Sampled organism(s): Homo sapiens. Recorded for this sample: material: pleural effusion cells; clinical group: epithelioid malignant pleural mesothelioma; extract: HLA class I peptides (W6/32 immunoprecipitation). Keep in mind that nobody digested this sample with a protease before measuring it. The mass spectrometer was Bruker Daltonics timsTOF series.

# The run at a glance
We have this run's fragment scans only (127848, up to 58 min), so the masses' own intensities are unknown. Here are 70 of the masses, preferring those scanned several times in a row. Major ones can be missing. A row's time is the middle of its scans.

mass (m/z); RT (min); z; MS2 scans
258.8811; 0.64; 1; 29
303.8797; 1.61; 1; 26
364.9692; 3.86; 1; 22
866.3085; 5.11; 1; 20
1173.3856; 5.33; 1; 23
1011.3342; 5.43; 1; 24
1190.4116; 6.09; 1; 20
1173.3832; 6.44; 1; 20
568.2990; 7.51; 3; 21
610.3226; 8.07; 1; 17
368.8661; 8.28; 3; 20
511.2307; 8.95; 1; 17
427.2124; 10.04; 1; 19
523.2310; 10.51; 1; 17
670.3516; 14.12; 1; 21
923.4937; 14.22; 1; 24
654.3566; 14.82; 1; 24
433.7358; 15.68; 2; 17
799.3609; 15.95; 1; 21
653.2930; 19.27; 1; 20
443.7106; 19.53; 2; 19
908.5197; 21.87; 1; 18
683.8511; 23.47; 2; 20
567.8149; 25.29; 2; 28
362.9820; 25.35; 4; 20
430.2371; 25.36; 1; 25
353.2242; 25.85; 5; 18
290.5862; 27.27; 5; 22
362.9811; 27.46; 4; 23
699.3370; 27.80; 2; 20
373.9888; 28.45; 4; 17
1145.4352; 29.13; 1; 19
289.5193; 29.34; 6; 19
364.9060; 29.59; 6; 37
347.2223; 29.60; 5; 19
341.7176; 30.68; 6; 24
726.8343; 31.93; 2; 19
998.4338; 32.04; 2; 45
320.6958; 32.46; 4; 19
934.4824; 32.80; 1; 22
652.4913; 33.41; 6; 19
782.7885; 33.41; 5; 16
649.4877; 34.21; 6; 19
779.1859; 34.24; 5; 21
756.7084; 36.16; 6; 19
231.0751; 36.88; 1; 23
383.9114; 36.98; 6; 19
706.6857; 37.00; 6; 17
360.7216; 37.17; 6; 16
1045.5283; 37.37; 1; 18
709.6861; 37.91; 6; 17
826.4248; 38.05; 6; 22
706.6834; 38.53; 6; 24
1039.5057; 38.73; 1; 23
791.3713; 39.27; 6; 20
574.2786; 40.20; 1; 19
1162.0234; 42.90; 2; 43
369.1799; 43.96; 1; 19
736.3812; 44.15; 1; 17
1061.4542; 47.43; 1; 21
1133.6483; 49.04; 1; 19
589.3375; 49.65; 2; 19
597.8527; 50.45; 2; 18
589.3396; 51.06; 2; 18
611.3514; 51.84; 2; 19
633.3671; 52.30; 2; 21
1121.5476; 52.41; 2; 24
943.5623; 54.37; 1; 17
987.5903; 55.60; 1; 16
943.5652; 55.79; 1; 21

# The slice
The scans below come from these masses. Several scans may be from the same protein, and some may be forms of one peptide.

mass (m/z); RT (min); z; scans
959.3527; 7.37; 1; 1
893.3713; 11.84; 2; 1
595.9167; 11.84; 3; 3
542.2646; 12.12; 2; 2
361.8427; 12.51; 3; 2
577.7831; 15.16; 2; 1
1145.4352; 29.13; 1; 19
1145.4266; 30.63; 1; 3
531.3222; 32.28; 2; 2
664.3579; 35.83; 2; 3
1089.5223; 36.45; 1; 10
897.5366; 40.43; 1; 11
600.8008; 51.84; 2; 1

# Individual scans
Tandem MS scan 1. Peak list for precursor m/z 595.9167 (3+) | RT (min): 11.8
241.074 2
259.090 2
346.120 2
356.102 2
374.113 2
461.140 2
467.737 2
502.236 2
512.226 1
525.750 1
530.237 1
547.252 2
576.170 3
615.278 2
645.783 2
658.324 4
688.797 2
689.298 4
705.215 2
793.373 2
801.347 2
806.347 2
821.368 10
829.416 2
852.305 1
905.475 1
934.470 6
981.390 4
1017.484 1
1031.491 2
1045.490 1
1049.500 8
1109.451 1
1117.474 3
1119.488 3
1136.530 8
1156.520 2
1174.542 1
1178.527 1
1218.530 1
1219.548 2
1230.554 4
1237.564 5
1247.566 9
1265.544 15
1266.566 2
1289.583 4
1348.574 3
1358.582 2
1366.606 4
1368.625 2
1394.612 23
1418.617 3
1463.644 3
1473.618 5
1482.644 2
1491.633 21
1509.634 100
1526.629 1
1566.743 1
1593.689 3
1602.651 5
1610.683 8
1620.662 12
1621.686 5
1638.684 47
Explained peaks: 259.090 y2-18 | 346.120 int. SEE | 374.113 y3-18 | 467.737 b8^2+ | 502.236 a5 | 512.226 b5-18 | 530.237 b5 | 658.324 b6 | 688.797 b12-18^2+ | 689.298 b12-17^2+ | 934.470 b8 | 1031.491 b9-18 | 1049.500 b9 | 1119.488 b10-17 | 1136.530 b10 | 1237.564 a11 | 1247.566 b11-18 | 1265.544 b11 | 1266.566 b11 13C | 1366.606 a12 | 1394.612 b12 | 1491.633 b13-18 | 1509.634 b13 | 1610.683 a14 | 1620.662 b14-18 | 1621.686 b14-18 13C | 1638.684 b14
Candidate: GYATHKYLDSEEDEE (99%)
Source protein: Interferon alpha-inducible protein 6 (IFI6, P09912)

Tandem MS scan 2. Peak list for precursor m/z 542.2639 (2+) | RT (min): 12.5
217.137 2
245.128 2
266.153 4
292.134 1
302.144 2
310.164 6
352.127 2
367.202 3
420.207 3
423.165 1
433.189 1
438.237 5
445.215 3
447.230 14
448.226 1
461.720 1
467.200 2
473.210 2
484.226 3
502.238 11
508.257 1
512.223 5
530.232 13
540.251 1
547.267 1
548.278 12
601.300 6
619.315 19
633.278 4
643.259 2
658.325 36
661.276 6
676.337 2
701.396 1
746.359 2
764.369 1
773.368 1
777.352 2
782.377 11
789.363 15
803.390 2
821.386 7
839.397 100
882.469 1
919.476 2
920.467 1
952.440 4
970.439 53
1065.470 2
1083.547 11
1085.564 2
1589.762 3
Explained peaks: 217.137 a2 | 245.128 b2 | 352.127 int. MGY | 367.202 int. THK | 420.207 y7^2+ | 423.165 int. MGYA | 438.237 int. ATHK | 447.230 y3 | 448.226 y3 13C | 473.210 int. YATH | 548.278 y4 | 601.300 y5-18 | 619.315 y5 | 764.369 y6-18 | 782.377 y6 | 821.386 y7-18 | 839.397 y7 | 952.440 y8-18 | 970.439 y8
Candidate: LMGYATHKY (99%)
Source protein: Interferon alpha-inducible protein 6 (IFI6, P09912)

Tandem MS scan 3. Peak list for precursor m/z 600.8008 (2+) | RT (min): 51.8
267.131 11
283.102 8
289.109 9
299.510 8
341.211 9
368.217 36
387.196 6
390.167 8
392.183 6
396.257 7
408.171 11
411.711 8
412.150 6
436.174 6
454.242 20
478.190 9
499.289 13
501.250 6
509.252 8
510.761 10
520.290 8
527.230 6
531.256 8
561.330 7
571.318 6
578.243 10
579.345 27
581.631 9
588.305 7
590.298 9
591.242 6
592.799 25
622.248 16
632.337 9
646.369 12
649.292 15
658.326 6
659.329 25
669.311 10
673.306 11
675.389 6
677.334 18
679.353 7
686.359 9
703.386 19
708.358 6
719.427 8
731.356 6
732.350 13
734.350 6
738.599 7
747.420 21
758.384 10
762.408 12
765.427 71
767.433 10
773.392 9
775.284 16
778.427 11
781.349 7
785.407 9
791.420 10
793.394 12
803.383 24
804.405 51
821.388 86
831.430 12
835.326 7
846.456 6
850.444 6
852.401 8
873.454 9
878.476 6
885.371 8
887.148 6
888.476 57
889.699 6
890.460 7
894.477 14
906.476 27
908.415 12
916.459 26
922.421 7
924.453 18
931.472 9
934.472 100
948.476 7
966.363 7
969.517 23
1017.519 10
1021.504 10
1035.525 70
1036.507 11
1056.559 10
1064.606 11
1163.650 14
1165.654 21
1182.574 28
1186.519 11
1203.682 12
Explained peaks: 267.131 y2 | 289.109 b4 | 436.174 b5 | 509.252 b10-18^2+ | 561.330 y5-18 | 579.345 y5 | 622.248 b6 | 732.350 b7-18 | 747.420 y6-18 | 765.427 y6 | 793.394 a8 | 803.383 b8-18 | 821.388 b8 | 894.477 y7-18 | 906.476 a9 | 916.459 b9-18 | 934.472 b9 | 969.517 y8 | 1017.519 b10-18 | 1035.525 b10 | 1056.559 y9
Candidate: SGSGFWKALTF (99%)
Source protein: Interferon alpha-inducible protein 6 (IFI6, P09912)

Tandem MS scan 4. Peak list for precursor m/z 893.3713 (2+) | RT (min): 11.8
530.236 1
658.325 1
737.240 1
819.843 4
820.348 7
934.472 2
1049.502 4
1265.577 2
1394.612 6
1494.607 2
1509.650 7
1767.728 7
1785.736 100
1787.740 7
The same neutral mass as scan 1, in a different charge state and at about the same time. Shared peaks include that scan's b5, b6, b8, b9, b12 and b13.
Explained peaks: 530.236 b5 | 658.325 b6 | 737.240 y6 | 819.843 b14^2+ | 820.348 b14^2+ 13C | 934.472 b8 | 1049.502 b9 | 1265.577 b11 | 1394.612 b12 | 1494.607 y12 | 1509.650 b13 | 1785.736 p
Candidate: GYATHKYLDSEEDEE (99%)
Source protein: Interferon alpha-inducible protein 6 (IFI6, P09912)

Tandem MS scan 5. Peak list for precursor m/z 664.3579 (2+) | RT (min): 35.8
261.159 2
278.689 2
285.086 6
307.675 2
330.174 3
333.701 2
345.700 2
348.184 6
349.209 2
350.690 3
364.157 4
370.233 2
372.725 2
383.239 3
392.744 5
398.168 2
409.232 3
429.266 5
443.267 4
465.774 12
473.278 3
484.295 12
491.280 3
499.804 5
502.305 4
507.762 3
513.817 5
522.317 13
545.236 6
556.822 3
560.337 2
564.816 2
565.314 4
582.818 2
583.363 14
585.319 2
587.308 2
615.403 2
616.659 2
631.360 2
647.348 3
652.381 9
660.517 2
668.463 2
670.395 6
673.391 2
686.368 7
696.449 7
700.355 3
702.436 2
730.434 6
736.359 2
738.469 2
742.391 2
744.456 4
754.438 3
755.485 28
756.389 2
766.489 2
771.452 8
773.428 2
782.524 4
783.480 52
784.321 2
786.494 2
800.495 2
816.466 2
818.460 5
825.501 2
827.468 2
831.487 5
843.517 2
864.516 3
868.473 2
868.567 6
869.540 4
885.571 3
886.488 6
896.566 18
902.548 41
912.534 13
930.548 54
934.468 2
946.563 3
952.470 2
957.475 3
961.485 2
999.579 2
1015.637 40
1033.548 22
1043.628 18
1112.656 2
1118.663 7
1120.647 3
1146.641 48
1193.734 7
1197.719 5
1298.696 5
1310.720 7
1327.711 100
Explained peaks: 285.086 y2 | 330.174 int. SLF-18 | 348.184 int. SLF | 383.239 b7-18^2+ | 398.168 y3 | 465.774 b8^2+ | 484.295 b4 | 522.317 b9^2+ | 545.236 y4 | 564.816 b10-18^2+ | 565.314 b10-17^2+ | 583.363 b5 | 652.381 b6-18 | 670.395 b6 | 755.485 a7 | 783.480 b7 | 902.548 a8 | 912.534 b8-18 | 930.548 b8 | 1015.637 a9 | 1043.628 b9 | 1146.641 b10 | 1327.711 p
Candidate: RQKAVSLFLCY (99%)
Source protein: Interferon alpha-inducible protein 6 (IFI6, P09912)

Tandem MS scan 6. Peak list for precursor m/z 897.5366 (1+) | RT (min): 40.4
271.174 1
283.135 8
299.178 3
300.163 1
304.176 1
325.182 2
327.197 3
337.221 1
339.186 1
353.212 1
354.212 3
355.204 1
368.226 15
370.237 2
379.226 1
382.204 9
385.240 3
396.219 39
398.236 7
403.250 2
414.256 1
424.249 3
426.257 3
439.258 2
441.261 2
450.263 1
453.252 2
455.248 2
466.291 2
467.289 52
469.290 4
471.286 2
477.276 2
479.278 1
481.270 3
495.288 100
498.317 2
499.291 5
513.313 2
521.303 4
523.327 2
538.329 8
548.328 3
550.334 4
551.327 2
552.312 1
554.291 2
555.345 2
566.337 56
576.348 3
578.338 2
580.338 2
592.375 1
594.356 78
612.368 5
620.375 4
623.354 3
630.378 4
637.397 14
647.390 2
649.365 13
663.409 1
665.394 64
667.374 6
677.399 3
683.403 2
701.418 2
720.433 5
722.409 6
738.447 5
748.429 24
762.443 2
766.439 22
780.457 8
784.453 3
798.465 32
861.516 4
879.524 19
Explained peaks: 283.135 int. PAGG | 325.182 b4 | 327.197 int. GGLV | 354.212 a5 | 382.204 b5 | 385.240 y4-18 | 396.219 int. PAGGL | 403.250 y4 | 467.289 a6 | 477.276 b6-18 | 495.288 b6 | 498.317 y5-18 | 555.345 y6-18 | 576.348 b7-18 | 594.356 b7 | 612.368 y7-18 | 630.378 y7 | 637.397 a8 | 647.390 b8-18 | 665.394 b8 | 683.403 y8-18 | 701.418 y8 | 738.447 a9 | 748.429 b9-18 | 766.439 b9 | 780.457 y9-18 | 798.465 y9 | 879.524 p-18
Candidate: VPAGGLVATL (99%)
Source protein: Interferon alpha-inducible protein 6 (IFI6, P09912)

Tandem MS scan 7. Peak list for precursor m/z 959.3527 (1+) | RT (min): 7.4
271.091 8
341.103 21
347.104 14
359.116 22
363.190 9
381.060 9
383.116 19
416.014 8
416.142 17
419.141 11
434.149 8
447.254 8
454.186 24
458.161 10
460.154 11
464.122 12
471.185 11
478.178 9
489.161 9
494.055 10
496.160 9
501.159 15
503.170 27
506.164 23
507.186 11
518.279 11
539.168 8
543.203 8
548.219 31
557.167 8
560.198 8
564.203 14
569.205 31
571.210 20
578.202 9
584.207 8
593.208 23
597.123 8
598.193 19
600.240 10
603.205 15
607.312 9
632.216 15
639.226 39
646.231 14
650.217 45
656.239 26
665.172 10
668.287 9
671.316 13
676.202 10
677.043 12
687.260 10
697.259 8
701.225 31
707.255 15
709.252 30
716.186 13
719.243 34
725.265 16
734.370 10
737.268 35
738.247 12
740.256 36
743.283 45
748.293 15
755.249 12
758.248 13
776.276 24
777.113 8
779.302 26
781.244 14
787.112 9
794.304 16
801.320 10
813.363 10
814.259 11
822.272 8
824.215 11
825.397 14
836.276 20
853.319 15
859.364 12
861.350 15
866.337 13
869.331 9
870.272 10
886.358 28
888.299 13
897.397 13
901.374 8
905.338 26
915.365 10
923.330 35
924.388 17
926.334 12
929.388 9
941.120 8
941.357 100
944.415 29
Explained peaks: 419.141 int. ESSD | 454.186 y5 | 478.178 a5 | 506.164 b5 | 569.205 y6 | 593.208 b6 | 632.216 b7-18 | 650.217 b7 | 656.239 y7 | 709.252 a8 | 719.243 b8-18 | 725.265 y8-18 | 737.268 b8 | 743.283 y8 | 776.276 b9-18 | 794.304 b9 | 941.357 p-18
Candidate: SESSDSGSGF (99%)
Source protein: Interferon alpha-inducible protein 6 (IFI6, P09912)

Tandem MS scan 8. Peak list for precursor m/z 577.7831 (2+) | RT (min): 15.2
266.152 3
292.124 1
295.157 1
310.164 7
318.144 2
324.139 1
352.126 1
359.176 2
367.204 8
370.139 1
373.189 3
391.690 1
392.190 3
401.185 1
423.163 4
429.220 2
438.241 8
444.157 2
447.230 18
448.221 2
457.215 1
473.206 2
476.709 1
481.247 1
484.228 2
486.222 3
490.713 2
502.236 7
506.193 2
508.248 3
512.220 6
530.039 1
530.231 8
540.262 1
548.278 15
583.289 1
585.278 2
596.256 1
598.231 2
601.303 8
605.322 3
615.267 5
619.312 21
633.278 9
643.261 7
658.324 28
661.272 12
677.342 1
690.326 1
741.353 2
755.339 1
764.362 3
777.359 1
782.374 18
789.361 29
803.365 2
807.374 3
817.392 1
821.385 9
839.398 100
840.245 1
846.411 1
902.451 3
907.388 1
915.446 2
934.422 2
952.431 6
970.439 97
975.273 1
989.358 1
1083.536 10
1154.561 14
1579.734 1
Relative to scan 2, the neutral mass is about 71.04 Da heavier. The peaks in common include scan 2's y3, y4, y5, y6, y7 and y8.
Explained peaks: 292.124 int. GYA | 352.126 int. MGY | 367.204 int. THK | 373.189 b4 | 391.690 y6^2+ | 423.163 int. MGYA | 429.220 y3-18 | 438.241 int. ATHK | 447.230 y3 | 473.206 int. YATH | 476.709 y8-18^2+ | 548.278 y4 | 601.303 y5-18 | 619.312 y5 | 690.326 b7-18 | 764.362 y6-18 | 782.374 y6 | 821.385 y7-18 | 839.398 y7 | 952.431 y8-18 | 970.439 y8 | 1083.536 y9 | 1154.561 p
Candidate: ALMGYATHKY (99%)
Source protein: Interferon alpha-inducible protein 6 (IFI6, P09912)

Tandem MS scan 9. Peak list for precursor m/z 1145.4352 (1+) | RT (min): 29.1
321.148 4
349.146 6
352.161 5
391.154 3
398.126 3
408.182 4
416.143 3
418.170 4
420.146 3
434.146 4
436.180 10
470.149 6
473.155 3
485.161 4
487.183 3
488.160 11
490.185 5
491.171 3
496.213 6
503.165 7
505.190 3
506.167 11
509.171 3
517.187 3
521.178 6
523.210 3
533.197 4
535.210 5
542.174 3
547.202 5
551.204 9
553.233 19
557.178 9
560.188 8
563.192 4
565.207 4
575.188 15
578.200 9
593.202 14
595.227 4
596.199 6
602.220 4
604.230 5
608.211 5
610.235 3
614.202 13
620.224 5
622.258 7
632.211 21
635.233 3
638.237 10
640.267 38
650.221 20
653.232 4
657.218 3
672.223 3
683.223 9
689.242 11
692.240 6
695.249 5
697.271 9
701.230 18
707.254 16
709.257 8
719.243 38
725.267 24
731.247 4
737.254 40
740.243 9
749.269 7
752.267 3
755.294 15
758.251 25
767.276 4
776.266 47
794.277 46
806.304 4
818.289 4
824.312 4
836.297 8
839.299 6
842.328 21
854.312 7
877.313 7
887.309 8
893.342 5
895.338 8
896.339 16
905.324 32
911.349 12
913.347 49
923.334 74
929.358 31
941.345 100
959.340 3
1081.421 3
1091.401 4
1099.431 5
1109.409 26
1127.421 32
Against scan 7, this peptide measures about 186.08 Da heavier. The peaks in common include scan 7's b5, b6, b7 and b8. Shifted by that mass: scan 7's y5 to 640.267 (y6 here), y6 to 755.294 (y7 here), y7 to 842.328 (y8 here), y8 to 929.358 (y9 here).
Explained peaks: 349.146 int. GSGF | 352.161 y2 | 488.160 b5-18 | 496.213 y4 | 506.167 b5 | 553.233 y5 | 565.207 a6 | 575.188 b6-18 | 593.202 b6 | 622.258 y6-18 | 632.211 b7-18 | 640.267 y6 | 650.221 b7 | 709.257 a8 | 719.243 b8-18 | 737.254 b8 | 755.294 y7 | 776.266 b9-18 | 794.277 b9 | 824.312 y8-18 | 842.328 y8 | 911.349 y9-18 | 913.347 a10 | 923.334 b10-18 | 929.358 y9 | 941.345 b10 | 1127.421 p-18
Candidate: SESSDSGSGFW (99%)
Source protein: Interferon alpha-inducible protein 6 (IFI6, P09912)

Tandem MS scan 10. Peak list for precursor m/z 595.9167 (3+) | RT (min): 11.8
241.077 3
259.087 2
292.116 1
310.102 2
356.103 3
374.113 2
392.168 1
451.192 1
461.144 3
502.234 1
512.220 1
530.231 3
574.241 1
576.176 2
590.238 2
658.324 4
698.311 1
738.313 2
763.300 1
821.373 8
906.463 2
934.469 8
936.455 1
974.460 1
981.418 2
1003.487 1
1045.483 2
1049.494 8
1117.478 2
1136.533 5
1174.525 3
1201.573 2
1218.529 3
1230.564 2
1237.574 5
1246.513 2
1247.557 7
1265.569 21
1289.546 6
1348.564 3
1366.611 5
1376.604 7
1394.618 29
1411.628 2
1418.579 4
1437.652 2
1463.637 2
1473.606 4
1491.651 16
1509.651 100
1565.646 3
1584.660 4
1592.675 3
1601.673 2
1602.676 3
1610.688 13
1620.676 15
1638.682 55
The same precursor as scan 1 and at about the same time. The peaks in common include that scan's b6, b8, b9, b10, b11, b12, b13 and b14.
Explained peaks: 259.087 y2-18 | 374.113 y3-18 | 461.144 int. DSEE | 502.234 a5 | 512.220 b5-18 | 530.231 b5 | 590.238 p-17^3+ | 658.324 b6 | 906.463 a8 | 934.469 b8 | 1049.494 b9 | 1136.533 b10 | 1237.574 a11 | 1247.557 b11-18 | 1265.569 b11 | 1366.611 a12 | 1376.604 b12-18 | 1394.618 b12 | 1509.651 b13 | 1565.646 y13 | 1610.688 a14 | 1620.676 b14-18 | 1638.682 b14
Candidate: GYATHKYLDSEEDEE (99%)
Source protein: Interferon alpha-inducible protein 6 (IFI6, P09912)

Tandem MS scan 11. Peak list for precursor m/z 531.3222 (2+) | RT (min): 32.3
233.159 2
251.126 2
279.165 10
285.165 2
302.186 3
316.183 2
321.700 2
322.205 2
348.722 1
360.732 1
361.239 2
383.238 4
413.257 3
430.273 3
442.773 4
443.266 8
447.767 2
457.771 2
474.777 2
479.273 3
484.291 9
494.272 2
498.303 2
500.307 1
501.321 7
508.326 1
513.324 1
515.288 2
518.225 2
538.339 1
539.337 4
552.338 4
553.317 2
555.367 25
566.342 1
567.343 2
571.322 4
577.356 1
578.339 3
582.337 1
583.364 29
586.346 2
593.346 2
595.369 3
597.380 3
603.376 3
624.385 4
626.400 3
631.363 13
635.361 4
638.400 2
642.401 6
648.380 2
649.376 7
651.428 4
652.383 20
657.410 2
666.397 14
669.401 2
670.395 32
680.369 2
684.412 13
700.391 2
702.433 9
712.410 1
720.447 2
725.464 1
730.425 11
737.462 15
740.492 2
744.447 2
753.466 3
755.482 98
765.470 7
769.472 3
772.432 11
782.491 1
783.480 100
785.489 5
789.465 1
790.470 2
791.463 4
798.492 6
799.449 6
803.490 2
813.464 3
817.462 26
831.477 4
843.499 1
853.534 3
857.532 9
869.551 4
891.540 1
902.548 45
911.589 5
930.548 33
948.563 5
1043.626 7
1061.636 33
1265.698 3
Relative to scan 5, the neutral mass is about 266.07 Da lighter. The peaks in common include scan 5's b4, b5, b6, b7 and b8. Moved by the same mass: scan 5's y4 to 279.165 (y2 here).
Explained peaks: 279.165 y2 | 285.165 b2 | 383.238 b7-18^2+ | 413.257 b3 | 479.273 y4 | 484.291 b4 | 555.367 a5 | 566.342 b5-17 | 578.339 y5 | 583.364 b5 | 631.363 y6-18 | 642.401 a6 | 649.376 y6 | 652.383 b6-18 | 670.395 b6 | 755.482 a7 | 765.470 b7-18 | 783.480 b7 | 902.548 a8 | 930.548 b8 | 1061.636 p
Candidate: RQKAVSLFL (99%)
Source protein: Interferon alpha-inducible protein 6 (IFI6, P09912)

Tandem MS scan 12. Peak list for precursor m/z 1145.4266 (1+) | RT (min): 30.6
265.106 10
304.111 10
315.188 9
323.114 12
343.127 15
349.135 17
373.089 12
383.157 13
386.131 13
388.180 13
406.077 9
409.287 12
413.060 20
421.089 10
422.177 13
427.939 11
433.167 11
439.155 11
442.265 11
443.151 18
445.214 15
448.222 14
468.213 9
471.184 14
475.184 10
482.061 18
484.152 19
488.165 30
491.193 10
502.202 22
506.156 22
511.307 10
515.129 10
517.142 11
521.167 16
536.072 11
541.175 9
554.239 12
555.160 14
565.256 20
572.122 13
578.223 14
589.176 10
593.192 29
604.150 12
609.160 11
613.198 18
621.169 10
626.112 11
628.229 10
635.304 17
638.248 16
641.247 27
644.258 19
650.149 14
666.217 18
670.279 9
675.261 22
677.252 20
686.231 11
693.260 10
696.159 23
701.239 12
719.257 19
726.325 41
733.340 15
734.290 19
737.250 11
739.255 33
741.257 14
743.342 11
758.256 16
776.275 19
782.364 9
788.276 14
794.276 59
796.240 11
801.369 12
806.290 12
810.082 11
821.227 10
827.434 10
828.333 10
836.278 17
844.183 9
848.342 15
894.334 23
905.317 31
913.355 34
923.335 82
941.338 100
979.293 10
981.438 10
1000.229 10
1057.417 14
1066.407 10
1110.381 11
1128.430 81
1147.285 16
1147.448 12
Same precursor as scan 9, but 2 min later. Recurring here: scan 9's b5, b6, b8, b9 and b10.
Explained peaks: 304.111 b3 | 488.165 b5-18 | 506.156 b5 | 593.192 b6 | 719.257 b8-18 | 737.250 b8 | 776.275 b9-18 | 794.276 b9 | 913.355 a10 | 923.335 b10-18 | 941.338 b10
Candidate: SESSDSGSGFW (99%)
Source protein: Interferon alpha-inducible protein 6 (IFI6, P09912)

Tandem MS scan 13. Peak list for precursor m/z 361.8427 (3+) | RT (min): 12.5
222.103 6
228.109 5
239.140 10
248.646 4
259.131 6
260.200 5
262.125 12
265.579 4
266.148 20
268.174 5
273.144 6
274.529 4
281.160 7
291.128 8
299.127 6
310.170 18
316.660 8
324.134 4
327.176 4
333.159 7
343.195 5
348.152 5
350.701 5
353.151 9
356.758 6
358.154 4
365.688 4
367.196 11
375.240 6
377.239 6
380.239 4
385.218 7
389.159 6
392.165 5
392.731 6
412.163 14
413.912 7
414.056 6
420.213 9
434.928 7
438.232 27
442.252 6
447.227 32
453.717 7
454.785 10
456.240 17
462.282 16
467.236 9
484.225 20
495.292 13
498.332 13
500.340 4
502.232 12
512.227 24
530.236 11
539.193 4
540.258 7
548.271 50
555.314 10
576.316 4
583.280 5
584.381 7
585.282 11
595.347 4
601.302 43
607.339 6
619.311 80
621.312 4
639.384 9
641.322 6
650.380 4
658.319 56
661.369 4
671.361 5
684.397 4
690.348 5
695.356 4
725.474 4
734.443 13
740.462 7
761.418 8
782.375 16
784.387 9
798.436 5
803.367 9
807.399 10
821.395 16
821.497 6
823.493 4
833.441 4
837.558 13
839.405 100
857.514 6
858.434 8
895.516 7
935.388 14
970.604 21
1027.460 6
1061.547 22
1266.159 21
The same neutral mass as scan 2, at another charge and at about the same time. The peaks in common include scan 2's y3, y4, y5, y6, y7 and y7^2+.
Explained peaks: 310.170 y2 | 420.213 y7^2+ | 447.227 y3 | 548.271 y4 | 601.302 y5-18 | 619.311 y5 | 782.375 y6 | 821.395 y7-18 | 839.405 y7
Candidate: LMGYATHKY (99%)
Source protein: Interferon alpha-inducible protein 6 (IFI6, P09912)

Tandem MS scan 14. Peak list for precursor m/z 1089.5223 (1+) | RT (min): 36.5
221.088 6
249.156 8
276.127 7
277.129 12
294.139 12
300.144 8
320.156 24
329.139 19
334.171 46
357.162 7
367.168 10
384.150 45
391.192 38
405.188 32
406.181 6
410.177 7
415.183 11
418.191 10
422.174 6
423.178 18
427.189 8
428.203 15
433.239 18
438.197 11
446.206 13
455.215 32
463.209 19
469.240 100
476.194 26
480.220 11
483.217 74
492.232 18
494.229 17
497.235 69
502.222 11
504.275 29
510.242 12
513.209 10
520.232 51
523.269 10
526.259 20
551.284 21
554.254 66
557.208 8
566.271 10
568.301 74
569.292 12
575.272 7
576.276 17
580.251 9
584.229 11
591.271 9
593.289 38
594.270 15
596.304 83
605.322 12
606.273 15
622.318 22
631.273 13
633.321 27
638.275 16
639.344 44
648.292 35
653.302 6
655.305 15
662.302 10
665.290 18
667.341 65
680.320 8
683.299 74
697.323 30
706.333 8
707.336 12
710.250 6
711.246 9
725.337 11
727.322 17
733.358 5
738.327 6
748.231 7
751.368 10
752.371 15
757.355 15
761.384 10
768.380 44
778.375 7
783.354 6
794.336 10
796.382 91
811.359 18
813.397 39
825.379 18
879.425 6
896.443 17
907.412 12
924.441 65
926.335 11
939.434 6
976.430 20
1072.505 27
Explained peaks: 249.156 a2 | 294.139 y2 | 320.156 int. GYV | 329.139 int. AEQ | 334.171 b3 | 384.150 int. YGY | 391.192 int. GYVA | 423.178 y3 | 463.209 int. YVAE | 469.240 a4 | 483.217 int. YGYV | 494.229 y4 | 497.235 b4 | 568.301 a5 | 575.272 y5-18 | 593.289 y5 | 596.304 b5 | 639.344 a6 | 667.341 b6 | 738.327 y6-18 | 768.380 a7 | 778.375 b7-18 | 796.382 b7 | 896.443 a8 | 907.412 b8-17 | 924.441 b8 | 976.430 y8 | 1072.505 p-17
Candidate: IYGYVAEQF (99%)
Source protein: Signal peptidase complex subunit 1 (SPCS1, Q9Y6A9)

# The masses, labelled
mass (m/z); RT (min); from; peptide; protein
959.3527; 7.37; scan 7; SESSDSGSGF; IFI6
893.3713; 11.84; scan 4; GYATHKYLDSEEDEE; IFI6
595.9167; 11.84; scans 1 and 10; GYATHKYLDSEEDEE; IFI6
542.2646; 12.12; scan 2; LMGYATHKY; IFI6
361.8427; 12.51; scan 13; LMGYATHKY; IFI6
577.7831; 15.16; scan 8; ALMGYATHKY; IFI6
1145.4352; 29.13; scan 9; SESSDSGSGFW; IFI6
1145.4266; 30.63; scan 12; SESSDSGSGFW; IFI6
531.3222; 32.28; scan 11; RQKAVSLFL; IFI6
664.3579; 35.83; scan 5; RQKAVSLFLCY; IFI6
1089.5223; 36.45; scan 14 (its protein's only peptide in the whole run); IYGYVAEQF; SPCS1 (rests on one peptide)
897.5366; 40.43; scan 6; VPAGGLVATL; IFI6
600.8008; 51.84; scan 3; SGSGFWKALTF; IFI6

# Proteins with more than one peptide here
- Scans 1, 2, 3, 4, 5, 6, 7, 8, 9, 10, 11, 12 and 13: 9 peptides of Interferon alpha-inducible protein 6 (IFI6, P09912). These scans cover residues 2-12, 29-44, 87-96 and 113-130 of its 130 residues.